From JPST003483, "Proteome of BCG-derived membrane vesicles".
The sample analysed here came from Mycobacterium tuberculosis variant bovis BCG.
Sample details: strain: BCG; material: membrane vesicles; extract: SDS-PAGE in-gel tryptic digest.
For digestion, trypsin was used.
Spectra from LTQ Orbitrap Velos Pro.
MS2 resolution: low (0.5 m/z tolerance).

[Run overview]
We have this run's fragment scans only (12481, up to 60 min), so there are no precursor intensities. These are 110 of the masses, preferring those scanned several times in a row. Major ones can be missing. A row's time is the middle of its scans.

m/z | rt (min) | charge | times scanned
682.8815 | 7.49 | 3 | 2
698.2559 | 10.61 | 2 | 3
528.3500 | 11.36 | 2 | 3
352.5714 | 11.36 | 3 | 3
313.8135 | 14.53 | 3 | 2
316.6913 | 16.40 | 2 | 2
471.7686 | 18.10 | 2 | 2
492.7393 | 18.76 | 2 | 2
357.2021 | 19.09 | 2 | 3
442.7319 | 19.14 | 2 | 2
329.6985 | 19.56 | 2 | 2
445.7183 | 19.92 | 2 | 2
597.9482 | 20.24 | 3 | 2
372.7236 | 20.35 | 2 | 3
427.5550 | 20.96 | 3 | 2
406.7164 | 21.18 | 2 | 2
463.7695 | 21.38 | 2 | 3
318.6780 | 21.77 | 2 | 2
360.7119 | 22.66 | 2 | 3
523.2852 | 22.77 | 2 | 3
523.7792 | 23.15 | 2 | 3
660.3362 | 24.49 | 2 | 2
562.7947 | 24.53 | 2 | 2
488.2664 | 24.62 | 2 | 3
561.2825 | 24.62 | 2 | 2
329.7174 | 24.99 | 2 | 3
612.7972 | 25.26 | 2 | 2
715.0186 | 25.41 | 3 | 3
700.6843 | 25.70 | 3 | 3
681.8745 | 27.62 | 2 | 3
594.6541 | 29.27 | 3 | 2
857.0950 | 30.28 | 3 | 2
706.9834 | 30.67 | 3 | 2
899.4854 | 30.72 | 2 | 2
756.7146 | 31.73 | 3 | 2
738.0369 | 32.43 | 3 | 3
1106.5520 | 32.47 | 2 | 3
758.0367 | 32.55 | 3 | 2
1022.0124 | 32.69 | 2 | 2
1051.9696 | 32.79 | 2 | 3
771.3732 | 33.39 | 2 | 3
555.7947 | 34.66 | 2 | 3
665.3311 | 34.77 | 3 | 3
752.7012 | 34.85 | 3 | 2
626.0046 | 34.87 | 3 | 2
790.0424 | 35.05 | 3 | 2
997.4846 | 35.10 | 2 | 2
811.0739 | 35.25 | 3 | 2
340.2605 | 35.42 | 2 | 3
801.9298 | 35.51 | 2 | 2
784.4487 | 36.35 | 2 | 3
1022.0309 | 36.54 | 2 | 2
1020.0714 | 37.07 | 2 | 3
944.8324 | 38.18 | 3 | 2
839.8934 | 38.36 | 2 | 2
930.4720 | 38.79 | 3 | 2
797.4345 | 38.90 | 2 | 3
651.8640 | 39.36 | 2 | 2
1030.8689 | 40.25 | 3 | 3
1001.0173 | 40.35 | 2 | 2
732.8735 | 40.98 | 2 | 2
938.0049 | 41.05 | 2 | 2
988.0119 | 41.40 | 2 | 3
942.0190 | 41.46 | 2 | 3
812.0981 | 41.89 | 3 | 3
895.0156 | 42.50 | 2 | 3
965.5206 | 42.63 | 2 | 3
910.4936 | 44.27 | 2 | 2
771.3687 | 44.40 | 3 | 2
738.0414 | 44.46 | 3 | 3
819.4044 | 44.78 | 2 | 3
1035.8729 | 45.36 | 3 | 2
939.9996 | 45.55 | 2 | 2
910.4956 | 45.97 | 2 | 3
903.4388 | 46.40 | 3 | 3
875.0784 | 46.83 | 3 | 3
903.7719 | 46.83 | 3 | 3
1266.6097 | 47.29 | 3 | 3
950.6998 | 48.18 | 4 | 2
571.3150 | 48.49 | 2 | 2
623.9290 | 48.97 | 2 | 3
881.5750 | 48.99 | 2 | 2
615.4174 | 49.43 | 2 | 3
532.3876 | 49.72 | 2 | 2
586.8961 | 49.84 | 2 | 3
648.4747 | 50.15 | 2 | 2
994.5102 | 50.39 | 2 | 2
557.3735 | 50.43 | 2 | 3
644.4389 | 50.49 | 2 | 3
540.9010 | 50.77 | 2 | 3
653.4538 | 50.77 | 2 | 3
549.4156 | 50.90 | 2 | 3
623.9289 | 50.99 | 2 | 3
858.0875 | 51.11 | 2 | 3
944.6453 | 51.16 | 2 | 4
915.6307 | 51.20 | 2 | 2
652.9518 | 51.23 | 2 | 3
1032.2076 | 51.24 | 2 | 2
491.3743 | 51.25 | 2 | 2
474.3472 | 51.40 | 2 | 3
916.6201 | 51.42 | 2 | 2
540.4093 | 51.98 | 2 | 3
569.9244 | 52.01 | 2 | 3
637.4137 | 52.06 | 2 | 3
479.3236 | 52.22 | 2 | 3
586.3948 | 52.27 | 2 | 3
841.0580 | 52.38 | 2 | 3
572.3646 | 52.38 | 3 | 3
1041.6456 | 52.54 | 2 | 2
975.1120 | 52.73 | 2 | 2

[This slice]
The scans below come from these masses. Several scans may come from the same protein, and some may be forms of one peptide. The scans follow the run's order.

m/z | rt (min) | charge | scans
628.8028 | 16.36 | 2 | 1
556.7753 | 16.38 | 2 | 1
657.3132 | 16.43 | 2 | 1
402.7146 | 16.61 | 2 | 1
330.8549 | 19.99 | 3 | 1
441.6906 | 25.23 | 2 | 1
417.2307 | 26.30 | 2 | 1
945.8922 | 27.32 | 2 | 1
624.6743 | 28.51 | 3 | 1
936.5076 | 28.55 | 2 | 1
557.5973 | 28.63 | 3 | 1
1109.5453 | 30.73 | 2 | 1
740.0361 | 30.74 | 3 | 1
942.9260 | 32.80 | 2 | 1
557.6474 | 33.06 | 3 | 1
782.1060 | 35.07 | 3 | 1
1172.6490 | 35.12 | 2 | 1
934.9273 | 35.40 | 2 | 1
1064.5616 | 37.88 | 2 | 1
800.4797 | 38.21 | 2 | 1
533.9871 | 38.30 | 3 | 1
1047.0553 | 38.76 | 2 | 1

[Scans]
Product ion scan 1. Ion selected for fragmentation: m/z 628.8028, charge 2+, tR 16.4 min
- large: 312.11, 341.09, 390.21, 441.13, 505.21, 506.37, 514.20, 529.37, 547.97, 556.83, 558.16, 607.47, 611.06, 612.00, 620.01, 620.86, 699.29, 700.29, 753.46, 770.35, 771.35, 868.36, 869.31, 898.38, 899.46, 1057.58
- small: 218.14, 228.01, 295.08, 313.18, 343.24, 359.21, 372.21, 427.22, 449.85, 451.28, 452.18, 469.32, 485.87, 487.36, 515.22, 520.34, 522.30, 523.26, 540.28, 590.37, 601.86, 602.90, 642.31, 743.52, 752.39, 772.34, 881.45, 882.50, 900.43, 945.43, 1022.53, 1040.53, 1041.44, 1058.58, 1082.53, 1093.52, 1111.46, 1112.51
Proposed peptide: GSTLQAGQSDHR [confident]
Interpreted peaks: 218.14 (a3), 228.01 (b3-H2O), 295.08 (y2-NH3), 312.11 (y2), 341.09 (b4-H2O or y6-H2O++), 359.21 (b4), 427.22 (y3), 449.85 (y8++), 469.32 (b5-H2O), 487.36 (b5), 506.37 (y9++), 514.20 (y4), 515.22 (y4 13C), 540.28 (b6-H2O), 547.97 (y10-H2O++), 556.83 (y10++), 558.16 (b6), 620.01 (precursor-H2O++), 642.31 (y5), 699.29 (y6), 700.29 (y6 13C), 752.39 (y7-H2O), 770.35 (y7), 771.35 (y7 13C), 881.45 (y8-NH3), 882.50 (y8-NH3 13C), 898.38 (y8), 899.46 (y8 13C), 945.43 (b10), 1082.53 (b11)

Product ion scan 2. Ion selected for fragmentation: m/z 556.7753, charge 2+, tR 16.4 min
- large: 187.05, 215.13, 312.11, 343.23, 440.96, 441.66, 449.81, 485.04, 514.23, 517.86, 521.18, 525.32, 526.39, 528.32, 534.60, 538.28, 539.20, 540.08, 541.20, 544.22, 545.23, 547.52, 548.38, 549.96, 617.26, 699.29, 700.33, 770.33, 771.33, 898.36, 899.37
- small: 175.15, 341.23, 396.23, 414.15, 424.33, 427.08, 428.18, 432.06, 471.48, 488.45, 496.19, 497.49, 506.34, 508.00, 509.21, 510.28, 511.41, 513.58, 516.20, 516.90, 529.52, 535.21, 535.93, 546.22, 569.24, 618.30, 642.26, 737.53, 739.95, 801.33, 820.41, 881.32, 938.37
Relative to scan 1, the neutral mass is about 144.06 Da lighter. Recurring here: scan 1's y3, y4, y5, y6, y7, y8, y8++ and y9++. Shifted by that mass: scan 1's b4 to 215.13 (b2 here), b5 to 343.23 (b3 here), b6 to 414.15 (b4 here), b10 to 801.33 (b8 here), b11 to 938.37 (b9 here).
Proposed peptide: TLQAGQSDHR [confident]
Interpreted peaks: 175.15 (y1), 187.05 (a2), 215.13 (b2), 312.11 (y2), 343.23 (b3), 396.23 (b4-H2O), 414.15 (b4), 427.08 (y3), 449.81 (y8++), 496.19 (y4-H2O), 506.34 (y9++), 514.23 (y4), 547.52 (precursor-H2O++), 642.26 (y5), 699.29 (y6), 700.33 (y6 13C), 770.33 (y7), 771.33 (y7 13C), 801.33 (b8), 881.32 (y8-NH3), 898.36 (y8), 899.37 (y8 13C), 938.37 (b9)

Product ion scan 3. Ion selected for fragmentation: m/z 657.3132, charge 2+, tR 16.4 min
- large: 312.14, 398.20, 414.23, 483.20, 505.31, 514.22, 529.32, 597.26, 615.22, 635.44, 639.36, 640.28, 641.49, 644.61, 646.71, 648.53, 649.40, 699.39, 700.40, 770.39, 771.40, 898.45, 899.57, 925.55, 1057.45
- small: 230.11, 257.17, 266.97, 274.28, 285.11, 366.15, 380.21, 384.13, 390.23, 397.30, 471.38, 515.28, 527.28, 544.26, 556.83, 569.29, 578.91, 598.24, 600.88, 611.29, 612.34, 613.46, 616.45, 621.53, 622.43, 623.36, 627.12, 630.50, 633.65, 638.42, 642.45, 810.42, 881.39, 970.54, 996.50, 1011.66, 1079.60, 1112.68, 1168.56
Proposed peptide: [+57.0215]-GSTLQAGQSDHR [unlikely]
Interpreted peaks: 285.11 (b3-H2O), 312.14 (y2), 398.20 (b4-H2O), 514.22 (y4), 527.28 (b5-NH3), 544.26 (b5), 556.83 (y10++), 597.26 (b6-H2O), 615.22 (b6), 648.53 (precursor-H2O++), 699.39 (y6), 700.40 (y6 13C), 770.39 (y7), 771.40 (y7 13C), 881.39 (y8-NH3), 898.45 (y8), 899.57 (y8 13C), 1112.68 (y10)

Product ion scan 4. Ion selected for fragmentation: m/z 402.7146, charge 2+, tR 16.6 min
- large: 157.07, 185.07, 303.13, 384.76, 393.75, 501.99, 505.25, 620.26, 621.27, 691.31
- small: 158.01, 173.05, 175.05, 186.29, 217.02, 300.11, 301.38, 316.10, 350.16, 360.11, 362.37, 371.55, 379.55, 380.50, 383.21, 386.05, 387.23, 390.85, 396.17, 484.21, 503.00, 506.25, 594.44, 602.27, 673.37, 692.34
Proposed peptide: LADTTGAR [confident]
Interpreted peaks: 157.07 (a2 or y1-H2O), 175.05 (y1), 185.07 (b2), 300.11 (b3), 303.13 (y3), 383.21 (b4-H2O), 393.75 (precursor-H2O++), 484.21 (b5-H2O), 505.25 (y5), 506.25 (y5 13C), 620.26 (y6), 621.27 (y6 13C), 691.31 (y7), 692.34 (y7 13C)

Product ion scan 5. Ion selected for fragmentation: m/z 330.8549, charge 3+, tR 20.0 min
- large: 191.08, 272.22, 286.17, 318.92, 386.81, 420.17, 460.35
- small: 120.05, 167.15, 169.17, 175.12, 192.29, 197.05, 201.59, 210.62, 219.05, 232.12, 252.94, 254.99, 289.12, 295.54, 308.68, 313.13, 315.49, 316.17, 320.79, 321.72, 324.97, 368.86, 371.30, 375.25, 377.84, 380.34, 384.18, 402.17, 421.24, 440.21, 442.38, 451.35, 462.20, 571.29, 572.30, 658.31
Proposed peptide: AFRPVSTGR [confident]
Interpreted peaks: 120.05 (imm. F), 175.12 (y1), 191.08 (a2), 201.59 (y4-H2O++), 210.62 (y4++), 219.05 (b2), 232.12 (y2), 286.17 (b5++), 320.79 (b6-H2O++), 371.30 (b7-H2O++), 377.84 (y7-H2O++), 386.81 (y7++), 420.17 (y4), 421.24 (y4 13C), 451.35 (y8-H2O++), 460.35 (y8++), 571.29 (b5), 572.30 (b5 13C)

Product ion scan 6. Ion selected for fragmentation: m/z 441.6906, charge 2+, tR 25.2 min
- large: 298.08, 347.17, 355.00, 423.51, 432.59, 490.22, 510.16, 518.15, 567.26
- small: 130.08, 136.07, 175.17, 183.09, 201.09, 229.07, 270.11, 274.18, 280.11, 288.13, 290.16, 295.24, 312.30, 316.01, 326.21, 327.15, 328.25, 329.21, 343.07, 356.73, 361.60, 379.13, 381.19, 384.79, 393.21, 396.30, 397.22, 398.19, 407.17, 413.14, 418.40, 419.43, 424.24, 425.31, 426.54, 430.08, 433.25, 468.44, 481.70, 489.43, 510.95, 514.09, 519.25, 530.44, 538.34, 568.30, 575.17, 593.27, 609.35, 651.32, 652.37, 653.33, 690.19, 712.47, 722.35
Proposed peptide: EWGYGDR [confident]
Interpreted peaks: 136.07 (imm. Y), 175.17 (y1), 290.16 (y2), 298.08 (b2-H2O), 347.17 (y3), 432.59 (precursor-H2O++), 510.16 (y4), 518.15 (b4-H2O), 519.25 (b4-H2O 13C), 567.26 (y5), 568.30 (y5 13C), 575.17 (b5-H2O), 690.19 (b6-H2O)

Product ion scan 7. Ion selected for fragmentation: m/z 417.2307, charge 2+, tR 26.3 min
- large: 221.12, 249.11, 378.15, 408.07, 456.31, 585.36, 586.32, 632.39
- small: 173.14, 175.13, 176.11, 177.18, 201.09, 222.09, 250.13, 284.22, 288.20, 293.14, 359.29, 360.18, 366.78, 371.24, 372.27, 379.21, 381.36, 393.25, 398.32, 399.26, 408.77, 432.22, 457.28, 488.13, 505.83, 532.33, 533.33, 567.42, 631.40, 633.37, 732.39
Proposed peptide: TFEPALR [confident]
Interpreted peaks: 175.13 (y1), 221.12 (a2), 249.11 (b2), 288.20 (y2), 359.29 (y3), 360.18 (b3-H2O), 366.78 (y6++), 378.15 (b3), 379.21 (b3 13C), 408.07 (precursor-H2O++), 456.31 (y4), 457.28 (y4 13C), 585.36 (y5), 586.32 (y5 13C), 631.40 (a6)

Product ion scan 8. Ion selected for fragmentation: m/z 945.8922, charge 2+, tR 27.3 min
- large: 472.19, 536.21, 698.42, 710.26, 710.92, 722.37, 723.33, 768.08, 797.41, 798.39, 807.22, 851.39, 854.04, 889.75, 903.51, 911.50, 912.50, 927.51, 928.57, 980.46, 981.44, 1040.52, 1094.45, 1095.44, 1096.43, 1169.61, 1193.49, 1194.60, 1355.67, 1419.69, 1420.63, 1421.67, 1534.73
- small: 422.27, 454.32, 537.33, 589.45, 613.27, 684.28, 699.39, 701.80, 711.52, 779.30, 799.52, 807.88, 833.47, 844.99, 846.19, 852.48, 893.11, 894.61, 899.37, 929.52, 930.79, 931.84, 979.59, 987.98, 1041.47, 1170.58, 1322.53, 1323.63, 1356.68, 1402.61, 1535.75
Proposed peptide: LAGDDPEVNEEWNC[+57.0215]DK [confident]
Interpreted peaks: 422.27 (y3), 454.32 (b5-H2O), 472.19 (b5), 536.21 (y4), 537.33 (y4 13C), 698.42 (b7), 699.39 (b7 13C), 722.37 (y5), 723.33 (y5 13C), 768.08 (y12++), 779.30 (b8-H2O), 797.41 (b8), 798.39 (b8 13C), 833.47 (y6-H2O), 844.99 (y14-H2O++), 851.39 (y6), 852.48 (y6 13C), 854.04 (y14++), 889.75 (y15++), 894.61 (b9-NH3), 911.50 (b9), 912.50 (b9 13C), 980.46 (y7), 981.44 (y7 13C), 1040.52 (b10), 1041.47 (b10 13C), 1094.45 (y8), 1095.44 (y8 13C), 1169.61 (b11), 1170.58 (b11 13C), 1193.49 (y9), 1194.60 (y9 13C), 1322.53 (y10), 1323.63 (y10 13C), 1355.67 (b12), 1356.68 (b12 13C), 1402.61 (y11-NH3), 1419.69 (y11), 1420.63 (y11 13C), 1534.73 (y12), 1535.75 (y12 13C)

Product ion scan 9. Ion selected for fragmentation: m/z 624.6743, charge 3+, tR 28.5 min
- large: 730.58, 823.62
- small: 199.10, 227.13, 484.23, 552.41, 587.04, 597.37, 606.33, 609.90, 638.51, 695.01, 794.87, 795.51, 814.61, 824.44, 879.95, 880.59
Proposed peptide: ILGEALGDDRTEVVVASK [probable]
Interpreted peaks: 199.10 (a2), 227.13 (b2), 484.23 (b5), 552.41 (y10++), 597.37 (b6), 638.51 (y12++), 695.01 (y13++), 730.58 (y14++), 823.62 (y16++), 879.95 (y17++)

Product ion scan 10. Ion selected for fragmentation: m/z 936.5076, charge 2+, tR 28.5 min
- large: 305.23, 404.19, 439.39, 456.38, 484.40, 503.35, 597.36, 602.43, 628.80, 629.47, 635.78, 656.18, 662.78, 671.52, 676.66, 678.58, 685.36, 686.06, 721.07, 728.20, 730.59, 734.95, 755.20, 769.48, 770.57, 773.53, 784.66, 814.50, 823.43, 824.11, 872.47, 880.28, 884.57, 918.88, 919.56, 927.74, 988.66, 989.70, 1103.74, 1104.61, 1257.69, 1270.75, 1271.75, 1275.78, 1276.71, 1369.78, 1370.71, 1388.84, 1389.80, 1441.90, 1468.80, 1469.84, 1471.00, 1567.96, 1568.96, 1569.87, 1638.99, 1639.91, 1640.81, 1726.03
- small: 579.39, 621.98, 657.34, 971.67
The same neutral mass as scan 9, at another charge and at about the same time. The peaks in common include that scan's b5, b6, y14++, y16++ and y17++.
Proposed peptide: ILGEALGDDRTEVVVASK [confident]
Interpreted peaks: 305.23 (y3), 404.19 (y4), 456.38 (a5), 484.40 (b5), 503.35 (y5), 579.39 (b6-H2O), 597.36 (b6), 602.43 (y6), 629.47 (y12-H2O++), 685.36 (b13++), 730.59 (y14++), 734.95 (b14++), 769.48 (b8), 770.57 (b8 13C), 784.66 (b15++), 814.50 (y8-H2O or y16-H2O++), 823.43 (y16++), 880.28 (y17++), 884.57 (b9), 927.74 (precursor-H2O++), 971.67 (y9-NH3), 988.66 (y9), 989.70 (y9 13C), 1103.74 (y10), 1104.61 (y10 13C), 1257.69 (y12-H2O), 1270.75 (b12), 1271.75 (b12 13C), 1275.78 (y12), 1276.71 (y12 13C), 1369.78 (b13), 1370.71 (b13 13C), 1388.84 (y13), 1389.80 (y13 13C), 1441.90 (y14-H2O), 1468.80 (b14), 1469.84 (b14 13C), 1567.96 (b15), 1568.96 (b15 13C), 1638.99 (b16), 1639.91 (b16 13C), 1726.03 (b17)

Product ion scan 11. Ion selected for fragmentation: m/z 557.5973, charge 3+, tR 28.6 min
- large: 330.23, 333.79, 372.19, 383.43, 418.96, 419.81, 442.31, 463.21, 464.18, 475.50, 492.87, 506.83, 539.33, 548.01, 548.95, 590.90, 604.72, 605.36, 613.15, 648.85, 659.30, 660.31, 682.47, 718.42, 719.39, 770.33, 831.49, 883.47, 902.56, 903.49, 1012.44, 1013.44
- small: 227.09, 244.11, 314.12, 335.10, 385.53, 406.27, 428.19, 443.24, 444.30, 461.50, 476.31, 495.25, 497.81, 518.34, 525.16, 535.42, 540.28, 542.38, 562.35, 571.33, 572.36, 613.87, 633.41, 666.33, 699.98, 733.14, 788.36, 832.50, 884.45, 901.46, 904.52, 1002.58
Proposed peptide: FC[+57.0215]DHPLLEPVGAC[+57.0215]R [confident]
Interpreted peaks: 330.23 (y6++), 335.10 (y2), 406.27 (y3), 442.31 (b7++ or y8-H2O++), 463.21 (y4), 464.18 (y4 13C), 497.81 (b8-H2O++), 506.83 (b8++), 562.35 (y5), 604.72 (b10++), 633.41 (b11++), 659.30 (y6), 660.31 (y6 13C), 682.47 (y12++), 770.33 (b6), 788.36 (y7), 883.47 (b7 or y8-H2O), 901.46 (y8), 1012.44 (b8), 1013.44 (b8 13C)

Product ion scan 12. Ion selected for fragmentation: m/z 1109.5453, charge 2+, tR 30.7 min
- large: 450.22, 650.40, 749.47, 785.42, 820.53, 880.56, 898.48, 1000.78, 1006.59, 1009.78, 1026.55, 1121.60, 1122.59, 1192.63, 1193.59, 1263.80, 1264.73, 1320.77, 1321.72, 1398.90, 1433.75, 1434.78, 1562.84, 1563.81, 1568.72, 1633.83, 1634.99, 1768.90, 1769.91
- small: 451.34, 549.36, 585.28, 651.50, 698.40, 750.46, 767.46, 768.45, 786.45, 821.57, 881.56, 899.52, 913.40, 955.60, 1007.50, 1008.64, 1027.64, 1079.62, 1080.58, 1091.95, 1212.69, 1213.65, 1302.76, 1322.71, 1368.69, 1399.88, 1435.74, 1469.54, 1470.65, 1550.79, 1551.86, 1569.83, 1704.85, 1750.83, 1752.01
Proposed peptide: LSPDTAAEIGAADGEAVTVSTSR [confident]
Interpreted peaks: 450.22 (y4), 451.34 (y4 13C), 549.36 (y5), 585.28 (b6), 650.40 (y6), 651.50 (y6 13C), 749.47 (y7), 750.46 (y7 13C), 767.46 (b8-H2O), 768.45 (b8-H2O 13C), 785.42 (b8), 786.45 (b8 13C), 820.53 (y8), 821.57 (y8 13C), 880.56 (b9-H2O), 881.56 (b9-H2O 13C), 898.48 (b9), 899.52 (b9 13C), 955.60 (b10), 1000.78 (y21-H2O++), 1006.59 (y10), 1007.50 (y10 13C), 1009.78 (y21++), 1026.55 (b11), 1027.64 (b11 13C), 1079.62 (b12-H2O), 1121.60 (y11), 1122.59 (y11 13C), 1192.63 (y12), 1193.59 (y12 13C), 1212.69 (b13), 1213.65 (b13 13C), 1263.80 (y13), 1264.73 (y13 13C), 1302.76 (y14-H2O), 1320.77 (y14), 1321.72 (y14 13C), 1433.75 (y15), 1434.78 (y15 13C), 1550.79 (b17-H2O), 1551.86 (b17-H2O 13C), 1562.84 (y16), 1563.81 (y16 13C), 1568.72 (b17), 1569.83 (b17 13C), 1633.83 (y17), 1634.99 (y17 13C), 1704.85 (y18), 1750.83 (b19-H2O), 1752.01 (b19-H2O 13C), 1768.90 (b19), 1769.91 (b19 13C)

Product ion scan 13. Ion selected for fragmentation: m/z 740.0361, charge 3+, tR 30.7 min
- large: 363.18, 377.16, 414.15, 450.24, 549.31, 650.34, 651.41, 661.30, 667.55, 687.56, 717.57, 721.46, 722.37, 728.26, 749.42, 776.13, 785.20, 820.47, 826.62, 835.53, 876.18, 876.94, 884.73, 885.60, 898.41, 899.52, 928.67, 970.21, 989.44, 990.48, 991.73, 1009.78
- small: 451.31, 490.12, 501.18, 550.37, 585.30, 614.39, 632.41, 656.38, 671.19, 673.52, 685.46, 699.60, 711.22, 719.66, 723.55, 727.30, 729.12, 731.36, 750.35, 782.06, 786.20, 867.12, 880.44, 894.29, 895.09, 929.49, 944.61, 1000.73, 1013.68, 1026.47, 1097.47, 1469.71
The same neutral mass as scan 12, at another charge and at about the same time. The peaks in common include that scan's b9, b11, y4, y5, y6, y7, y8 and y21++.
Proposed peptide: LSPDTAAEIGAADGEAVTVSTSR [confident]
Interpreted peaks: 363.18 (y3), 450.24 (y4), 451.31 (y4 13C), 549.31 (y5), 550.37 (y5 13C), 585.30 (b6), 650.34 (y6), 651.41 (y6 13C), 656.38 (b7), 661.30 (y14++), 717.57 (y15++), 731.36 (y7-H2O), 749.42 (y7), 750.35 (y7 13C), 776.13 (b17-H2O++), 782.06 (y16++), 785.20 (b17++), 820.47 (y8), 826.62 (b18-H2O++), 835.53 (b18++), 876.18 (b19-H2O++), 880.44 (b9-H2O), 884.73 (b19++), 898.41 (b9), 899.52 (b9 13C), 928.67 (b20++), 970.21 (b21-H2O++), 989.44 (y10-NH3), 990.48 (y10-NH3 13C), 1009.78 (y21++), 1013.68 (b22-H2O++), 1026.47 (b11), 1097.47 (b12), 1469.71 (b16)

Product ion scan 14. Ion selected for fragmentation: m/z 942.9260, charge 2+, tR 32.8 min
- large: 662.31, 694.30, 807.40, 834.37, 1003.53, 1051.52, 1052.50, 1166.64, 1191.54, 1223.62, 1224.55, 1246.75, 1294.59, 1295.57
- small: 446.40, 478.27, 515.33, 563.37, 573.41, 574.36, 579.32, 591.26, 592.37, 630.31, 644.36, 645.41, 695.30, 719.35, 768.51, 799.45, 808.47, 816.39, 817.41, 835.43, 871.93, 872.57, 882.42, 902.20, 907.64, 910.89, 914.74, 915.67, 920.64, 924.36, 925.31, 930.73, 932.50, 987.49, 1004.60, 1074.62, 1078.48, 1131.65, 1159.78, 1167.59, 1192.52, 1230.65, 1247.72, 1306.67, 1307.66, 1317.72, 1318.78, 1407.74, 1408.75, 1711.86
Proposed peptide: FSDQIAGDPFIDM[+15.9949]QER [confident]
Interpreted peaks: 478.27 (b4), 563.37 (a5), 573.41 (b5-H2O), 579.32 (y4), 591.26 (b5), 592.37 (b5 13C), 644.36 (b6-H2O), 662.31 (b6), 694.30 (y5), 695.30 (y5 13C), 719.35 (b7), 768.51 (y13++), 807.40 (y6), 808.47 (y6 13C), 816.39 (b8-H2O), 834.37 (b8), 835.43 (b8 13C), 1051.52 (y8), 1052.50 (y8 13C), 1078.48 (b10), 1166.64 (y9), 1167.59 (y9 13C), 1191.54 (b11), 1192.52 (b11 13C), 1223.62 (y10), 1224.55 (y10 13C), 1294.59 (y11), 1295.57 (y11 13C), 1306.67 (b12), 1307.66 (b12 13C), 1407.74 (y12), 1408.75 (y12 13C)

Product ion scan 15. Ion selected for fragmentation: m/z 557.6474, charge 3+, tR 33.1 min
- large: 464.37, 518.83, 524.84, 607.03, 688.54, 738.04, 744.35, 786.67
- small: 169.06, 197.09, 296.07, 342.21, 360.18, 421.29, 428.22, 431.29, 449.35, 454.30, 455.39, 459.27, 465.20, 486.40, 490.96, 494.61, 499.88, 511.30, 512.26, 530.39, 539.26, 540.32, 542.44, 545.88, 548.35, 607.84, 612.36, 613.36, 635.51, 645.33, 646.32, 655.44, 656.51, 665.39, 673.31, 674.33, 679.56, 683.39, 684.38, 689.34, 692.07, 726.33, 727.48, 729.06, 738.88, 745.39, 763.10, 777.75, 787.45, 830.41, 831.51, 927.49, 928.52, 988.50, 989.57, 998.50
Proposed peptide: VPVYTIAPFATGGLHK [confident]
Interpreted peaks: 169.06 (a2), 197.09 (b2), 296.07 (b3), 342.21 (y7++), 421.29 (b8++), 431.29 (a4), 459.27 (b4), 464.37 (y9++), 499.88 (y10++), 511.30 (y5), 512.26 (y5 13C), 518.83 (y15-H2O+++), 524.84 (y15+++), 530.39 (b10++), 607.03 (y12++), 612.36 (y6), 613.36 (y6 13C), 673.31 (b6), 674.33 (b6 13C), 683.39 (y7), 684.38 (y7 13C), 688.54 (y13++), 726.33 (b7-H2O), 727.48 (b7-H2O 13C), 738.04 (y14++), 744.35 (b7), 745.39 (b7 13C), 763.10 (b15++), 786.67 (y15++), 830.41 (y8), 831.51 (y8 13C), 927.49 (y9), 928.52 (y9 13C), 988.50 (b9), 989.57 (b9 13C), 998.50 (y10)

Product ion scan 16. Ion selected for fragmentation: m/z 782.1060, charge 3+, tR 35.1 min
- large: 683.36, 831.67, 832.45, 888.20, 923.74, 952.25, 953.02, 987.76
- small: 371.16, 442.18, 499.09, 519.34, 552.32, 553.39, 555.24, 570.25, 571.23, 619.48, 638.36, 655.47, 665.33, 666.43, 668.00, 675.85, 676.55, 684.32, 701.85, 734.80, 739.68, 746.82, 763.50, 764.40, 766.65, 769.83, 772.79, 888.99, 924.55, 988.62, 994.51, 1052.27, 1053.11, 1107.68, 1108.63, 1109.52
Proposed peptide: GALEAGALPTLLPGGRPLADEVAR [probable]
Interpreted peaks: 442.18 (b5), 552.32 (b7-H2O), 553.39 (b7-H2O 13C), 570.25 (b7), 571.23 (b7 13C), 619.48 (y12++), 665.33 (b8-H2O), 666.43 (b8-H2O 13C), 675.85 (y13++), 683.36 (b8), 684.32 (b8 13C), 701.85 (y21+++), 739.68 (y22+++), 831.67 (y16++), 888.20 (y17++), 923.74 (y18++), 952.25 (y19++), 987.76 (y20++), 1052.27 (y21++), 1107.68 (b12)

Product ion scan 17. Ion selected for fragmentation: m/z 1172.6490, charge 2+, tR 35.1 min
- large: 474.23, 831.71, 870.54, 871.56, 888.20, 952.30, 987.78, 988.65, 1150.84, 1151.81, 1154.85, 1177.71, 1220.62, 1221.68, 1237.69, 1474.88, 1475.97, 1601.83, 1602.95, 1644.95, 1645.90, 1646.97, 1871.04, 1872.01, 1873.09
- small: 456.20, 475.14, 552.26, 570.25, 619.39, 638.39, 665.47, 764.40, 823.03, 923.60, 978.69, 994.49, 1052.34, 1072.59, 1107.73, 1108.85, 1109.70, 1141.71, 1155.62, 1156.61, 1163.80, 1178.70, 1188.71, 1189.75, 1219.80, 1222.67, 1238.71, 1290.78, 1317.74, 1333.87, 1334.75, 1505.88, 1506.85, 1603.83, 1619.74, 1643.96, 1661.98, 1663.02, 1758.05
Same neutral mass as scan 16, at another charge and at about the same time. Recurring here: scan 16's b12, y12++, y16++, y17++, y18++, y19++, y20++ and y21++.
Proposed peptide: GALEAGALPTLLPGGRPLADEVAR [probable]
Interpreted peaks: 456.20 (y4-H2O), 474.23 (y4), 475.14 (y4 13C), 552.26 (b7-H2O), 570.25 (b7), 619.39 (y12++), 665.47 (b8-H2O), 831.71 (y16++), 870.54 (y8), 871.56 (y8 13C), 888.20 (y17++), 923.60 (y18++), 952.30 (y19++), 978.69 (y20-H2O++), 987.78 (y20++), 994.49 (b11), 1052.34 (y21++), 1107.73 (b12), 1108.85 (y22++), 1163.80 (precursor-H2O++), 1219.80 (y12-H2O), 1220.62 (y12-NH3), 1221.68 (y12-NH3 13C), 1237.69 (y12), 1238.71 (y12 13C), 1290.78 (a15), 1474.88 (b16), 1475.97 (b16 13C), 1643.96 (y16-H2O), 1644.95 (y16-NH3), 1645.90 (y16-NH3 13C), 1661.98 (y16), 1663.02 (y16 13C), 1758.05 (y17-NH3), 1871.04 (b20), 1872.01 (b20 13C)

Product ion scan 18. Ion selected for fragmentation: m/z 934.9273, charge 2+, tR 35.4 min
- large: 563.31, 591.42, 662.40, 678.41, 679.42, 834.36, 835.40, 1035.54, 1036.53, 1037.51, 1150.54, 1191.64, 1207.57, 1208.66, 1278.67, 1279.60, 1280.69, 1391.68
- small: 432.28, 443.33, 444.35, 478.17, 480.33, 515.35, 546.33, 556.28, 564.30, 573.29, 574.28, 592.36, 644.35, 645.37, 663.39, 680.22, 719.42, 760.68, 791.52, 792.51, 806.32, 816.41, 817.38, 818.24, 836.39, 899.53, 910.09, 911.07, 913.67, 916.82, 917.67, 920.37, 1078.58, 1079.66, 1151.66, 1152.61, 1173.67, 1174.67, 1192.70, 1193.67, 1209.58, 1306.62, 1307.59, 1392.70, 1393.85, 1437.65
Against scan 14, this peptide measures about 16.00 Da lighter. Recurring here: scan 14's b4, b5, b6, b7, b8, b10, b11 and b12. Shifted by that mass: scan 14's y4 to 563.31, y5 to 678.41, y6 to 791.52, y8 to 1035.54, y9 to 1150.54.
Proposed peptide: FSDQIAGDPFIDMQER [confident]
Interpreted peaks: 432.28 (y3), 478.17 (b4), 546.33 (y4-NH3), 563.31 (y4), 564.30 (y4 13C), 573.29 (b5-H2O), 574.28 (b5-NH3), 591.42 (b5), 592.36 (b5 13C), 644.35 (b6-H2O), 662.40 (b6), 663.39 (b6 13C), 678.41 (y5), 679.42 (y5 13C), 719.42 (b7), 791.52 (y6), 792.51 (y6 13C), 816.41 (b8-H2O), 834.36 (b8), 835.40 (b8 13C), 1035.54 (y8), 1036.53 (y8 13C), 1078.58 (b10), 1079.66 (b10 13C), 1150.54 (y9), 1151.66 (y9 13C), 1173.67 (b11-H2O), 1174.67 (b11-NH3), 1191.64 (b11), 1192.70 (b11 13C), 1207.57 (y10), 1208.66 (y10 13C), 1278.67 (y11), 1279.60 (y11 13C), 1306.62 (b12), 1307.59 (b12 13C), 1391.68 (y12), 1392.70 (y12 13C), 1437.65 (b13)

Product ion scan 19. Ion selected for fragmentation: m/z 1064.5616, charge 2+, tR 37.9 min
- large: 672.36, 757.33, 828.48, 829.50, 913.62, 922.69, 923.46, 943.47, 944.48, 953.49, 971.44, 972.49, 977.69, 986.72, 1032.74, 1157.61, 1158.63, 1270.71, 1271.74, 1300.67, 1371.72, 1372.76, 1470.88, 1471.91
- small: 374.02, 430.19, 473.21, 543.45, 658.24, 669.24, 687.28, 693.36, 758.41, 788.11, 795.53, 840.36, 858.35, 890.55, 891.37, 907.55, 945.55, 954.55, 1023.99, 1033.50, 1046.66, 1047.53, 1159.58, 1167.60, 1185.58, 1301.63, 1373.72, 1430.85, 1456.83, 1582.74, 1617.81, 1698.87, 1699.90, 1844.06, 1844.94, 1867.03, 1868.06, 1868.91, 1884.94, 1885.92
Proposed peptide: VGQPEM[+15.9949]VTLTIDGVEISVPK [confident]
Interpreted peaks: 430.19 (y4), 543.45 (y5), 658.24 (b6), 672.36 (y6), 757.33 (b7), 758.41 (b7 13C), 828.48 (y8), 829.50 (y8 13C), 840.36 (b8-H2O), 858.35 (b8), 913.62 (y17-H2O++), 922.69 (y17++), 943.47 (y9), 944.48 (y9 13C), 953.49 (b9-H2O), 954.55 (b9-H2O 13C), 971.44 (b9), 972.49 (b9 13C), 977.69 (y18-H2O++), 986.72 (y18++), 1157.61 (y11), 1158.63 (y11 13C), 1167.60 (b11-H2O), 1185.58 (b11), 1270.71 (y12), 1271.74 (y12 13C), 1300.67 (b12), 1301.63 (b12 13C), 1371.72 (y13), 1372.76 (y13 13C), 1456.83 (b14), 1470.88 (y14), 1471.91 (y14 13C), 1617.81 (y15), 1698.87 (b16), 1699.90 (b16 13C), 1844.06 (y17), 1844.94 (y17 13C), 1867.03 (b18-H2O), 1868.06 (b18-H2O 13C), 1884.94 (b18), 1885.92 (b18 13C)

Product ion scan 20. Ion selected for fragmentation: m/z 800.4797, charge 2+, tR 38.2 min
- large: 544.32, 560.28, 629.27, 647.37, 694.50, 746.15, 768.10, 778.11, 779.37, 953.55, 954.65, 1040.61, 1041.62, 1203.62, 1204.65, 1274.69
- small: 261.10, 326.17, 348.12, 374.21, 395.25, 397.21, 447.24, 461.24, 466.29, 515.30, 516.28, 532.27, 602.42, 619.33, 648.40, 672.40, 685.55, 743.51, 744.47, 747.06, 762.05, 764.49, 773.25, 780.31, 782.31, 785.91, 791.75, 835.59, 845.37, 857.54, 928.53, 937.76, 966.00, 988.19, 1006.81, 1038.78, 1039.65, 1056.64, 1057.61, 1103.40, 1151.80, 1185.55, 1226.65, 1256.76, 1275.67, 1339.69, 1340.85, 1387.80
Proposed peptide: IVIAYSPLAQGLLGGK [confident]
Interpreted peaks: 261.10 (y3), 326.17 (b3), 374.21 (y4), 397.21 (b4), 532.27 (a5), 544.32 (y6), 560.28 (b5), 602.42 (y12++), 619.33 (a6), 629.27 (b6-H2O), 647.37 (b6), 648.40 (b6 13C), 672.40 (y7), 685.55 (y14-H2O++), 694.50 (y14++), 743.51 (y8), 857.54 (b8), 928.53 (b9), 953.55 (y10), 954.65 (y10 13C), 1040.61 (y11), 1041.62 (y11 13C), 1056.64 (b10), 1057.61 (b10 13C), 1185.55 (y12-H2O), 1203.62 (y12), 1204.65 (y12 13C), 1226.65 (b12), 1256.76 (y13-H2O), 1274.69 (y13), 1275.67 (y13 13C), 1339.69 (b13), 1340.85 (b13 13C), 1387.80 (y14)

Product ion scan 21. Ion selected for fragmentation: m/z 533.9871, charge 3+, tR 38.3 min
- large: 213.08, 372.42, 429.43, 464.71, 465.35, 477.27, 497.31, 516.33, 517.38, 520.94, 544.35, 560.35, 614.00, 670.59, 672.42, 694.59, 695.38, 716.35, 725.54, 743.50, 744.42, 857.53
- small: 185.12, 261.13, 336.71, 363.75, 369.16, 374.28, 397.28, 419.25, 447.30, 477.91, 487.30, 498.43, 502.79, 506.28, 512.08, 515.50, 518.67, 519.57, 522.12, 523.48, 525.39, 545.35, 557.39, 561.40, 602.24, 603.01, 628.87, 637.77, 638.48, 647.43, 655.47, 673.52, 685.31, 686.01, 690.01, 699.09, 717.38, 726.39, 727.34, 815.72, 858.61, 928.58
The same neutral mass as scan 20, in a different charge state and at about the same time. Shared peaks include that scan's b9, y3, y4, y6, y7, y8, y12++ and y14++.
Proposed peptide: IVIAYSPLAQGLLGGK [confident]
Interpreted peaks: 185.12 (a2), 213.08 (b2), 261.13 (y3), 336.71 (y7++), 372.42 (y8++), 374.28 (y4), 397.28 (b4), 429.43 (b8++), 464.71 (b9++), 477.27 (y10++), 487.30 (y5), 520.94 (y11++), 544.35 (y6), 545.35 (y6 13C), 557.39 (b11++), 560.35 (b5), 561.40 (b5 13C), 602.24 (y12++), 614.00 (b12++), 637.77 (y13++), 647.43 (b6), 670.59 (b13++), 672.42 (y7), 673.52 (y7 13C), 694.59 (y14++), 699.09 (b14++), 743.50 (y8), 857.53 (b8), 858.61 (b8 13C), 928.58 (b9)

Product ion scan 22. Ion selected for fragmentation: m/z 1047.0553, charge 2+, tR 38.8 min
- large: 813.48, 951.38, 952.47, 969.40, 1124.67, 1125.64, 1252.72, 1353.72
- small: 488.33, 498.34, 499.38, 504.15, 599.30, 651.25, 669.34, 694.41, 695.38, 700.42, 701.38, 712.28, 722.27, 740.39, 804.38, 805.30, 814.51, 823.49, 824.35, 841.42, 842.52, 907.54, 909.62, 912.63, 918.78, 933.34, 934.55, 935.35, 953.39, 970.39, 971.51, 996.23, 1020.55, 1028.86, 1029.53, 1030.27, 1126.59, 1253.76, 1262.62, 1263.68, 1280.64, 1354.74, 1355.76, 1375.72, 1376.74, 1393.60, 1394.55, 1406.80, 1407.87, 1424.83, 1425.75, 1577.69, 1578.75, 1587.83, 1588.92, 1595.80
Proposed peptide: WAFTYATQPDVITTPLIR [confident]
Interpreted peaks: 498.34 (y4), 499.38 (y4 13C), 599.30 (y5), 651.25 (b5-H2O), 669.34 (b5), 700.42 (y6), 701.38 (y6 13C), 722.27 (b6-H2O), 740.39 (b6), 813.48 (y7), 814.51 (y7 13C), 823.49 (b7-H2O), 841.42 (b7), 909.62 (y16-H2O++), 912.63 (y8), 951.38 (b8-H2O), 969.40 (b8), 970.39 (b8 13C), 1124.67 (y10), 1125.64 (y10 13C), 1252.72 (y11), 1253.76 (y11 13C), 1262.62 (b11-H2O), 1280.64 (b11), 1353.72 (y12), 1354.74 (y12 13C), 1376.74 (b12-NH3), 1393.60 (b12), 1394.55 (b12 13C), 1406.80 (y13-H2O), 1424.83 (y13), 1425.75 (y13 13C), 1577.69 (b14-H2O), 1587.83 (y14), 1595.80 (b14)

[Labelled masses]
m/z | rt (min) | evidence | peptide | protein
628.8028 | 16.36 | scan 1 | GSTLQAGQSDHR | nuoG
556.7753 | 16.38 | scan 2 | TLQAGQSDHR | nuoG
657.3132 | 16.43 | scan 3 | [+57.0215]-GSTLQAGQSDHR (only a guess) | nuoG, if the peptide is right
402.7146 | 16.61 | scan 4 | LADTTGAR | nuoG
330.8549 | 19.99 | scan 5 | AFRPVSTGR | Rv2298
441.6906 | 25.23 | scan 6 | EWGYGDR | Rv2298
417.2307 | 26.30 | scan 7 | TFEPALR | nuoG
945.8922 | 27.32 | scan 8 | LAGDDPEVNEEWNC[+57.0215]DK | nuoG
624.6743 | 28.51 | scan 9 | ILGEALGDDRTEVVVASK | Rv2298
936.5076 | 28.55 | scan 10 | ILGEALGDDRTEVVVASK | Rv2298
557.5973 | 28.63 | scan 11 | FC[+57.0215]DHPLLEPVGAC[+57.0215]R | nuoG
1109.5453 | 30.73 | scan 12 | LSPDTAAEIGAADGEAVTVSTSR | nuoG
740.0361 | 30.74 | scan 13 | LSPDTAAEIGAADGEAVTVSTSR | nuoG
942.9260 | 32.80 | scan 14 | FSDQIAGDPFIDM[+15.9949]QER | nuoG
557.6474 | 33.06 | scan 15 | VPVYTIAPFATGGLHK | nuoG
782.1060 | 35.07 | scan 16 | GALEAGALPTLLPGGRPLADEVAR | nuoG
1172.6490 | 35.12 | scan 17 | GALEAGALPTLLPGGRPLADEVAR | nuoG
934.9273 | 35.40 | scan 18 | FSDQIAGDPFIDMQER | nuoG
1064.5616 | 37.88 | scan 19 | VGQPEM[+15.9949]VTLTIDGVEISVPK | nuoG
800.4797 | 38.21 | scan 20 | IVIAYSPLAQGLLGGK | Rv2298
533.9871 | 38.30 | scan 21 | IVIAYSPLAQGLLGGK | Rv2298
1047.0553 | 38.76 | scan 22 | WAFTYATQPDVITTPLIR | nuoG

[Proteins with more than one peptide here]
- Scans 1, 2, 4, 7, 8, 11, 12, 13, 14, 15, 16, 17, 18, 19 and 22: 12 peptides of NADH-quinone oxidoreductase subunit G (nuoG, P9WIV9). These scans cover residues 11-30, 48-61, 173-188, 262-277, 280-297, 422-437, 492-499, 511-534, 634-652 and 738-760 of its 806 residues. Scan 3 may belong here too.
- Scans 5, 6, 9, 10, 20 and 21: 4 peptides of Uncharacterized oxidoreductase Rv2298 (Rv2298, P9WQA7). These scans cover residues 26-32, 67-84, 193-208 and 302-310 of its 323 residues.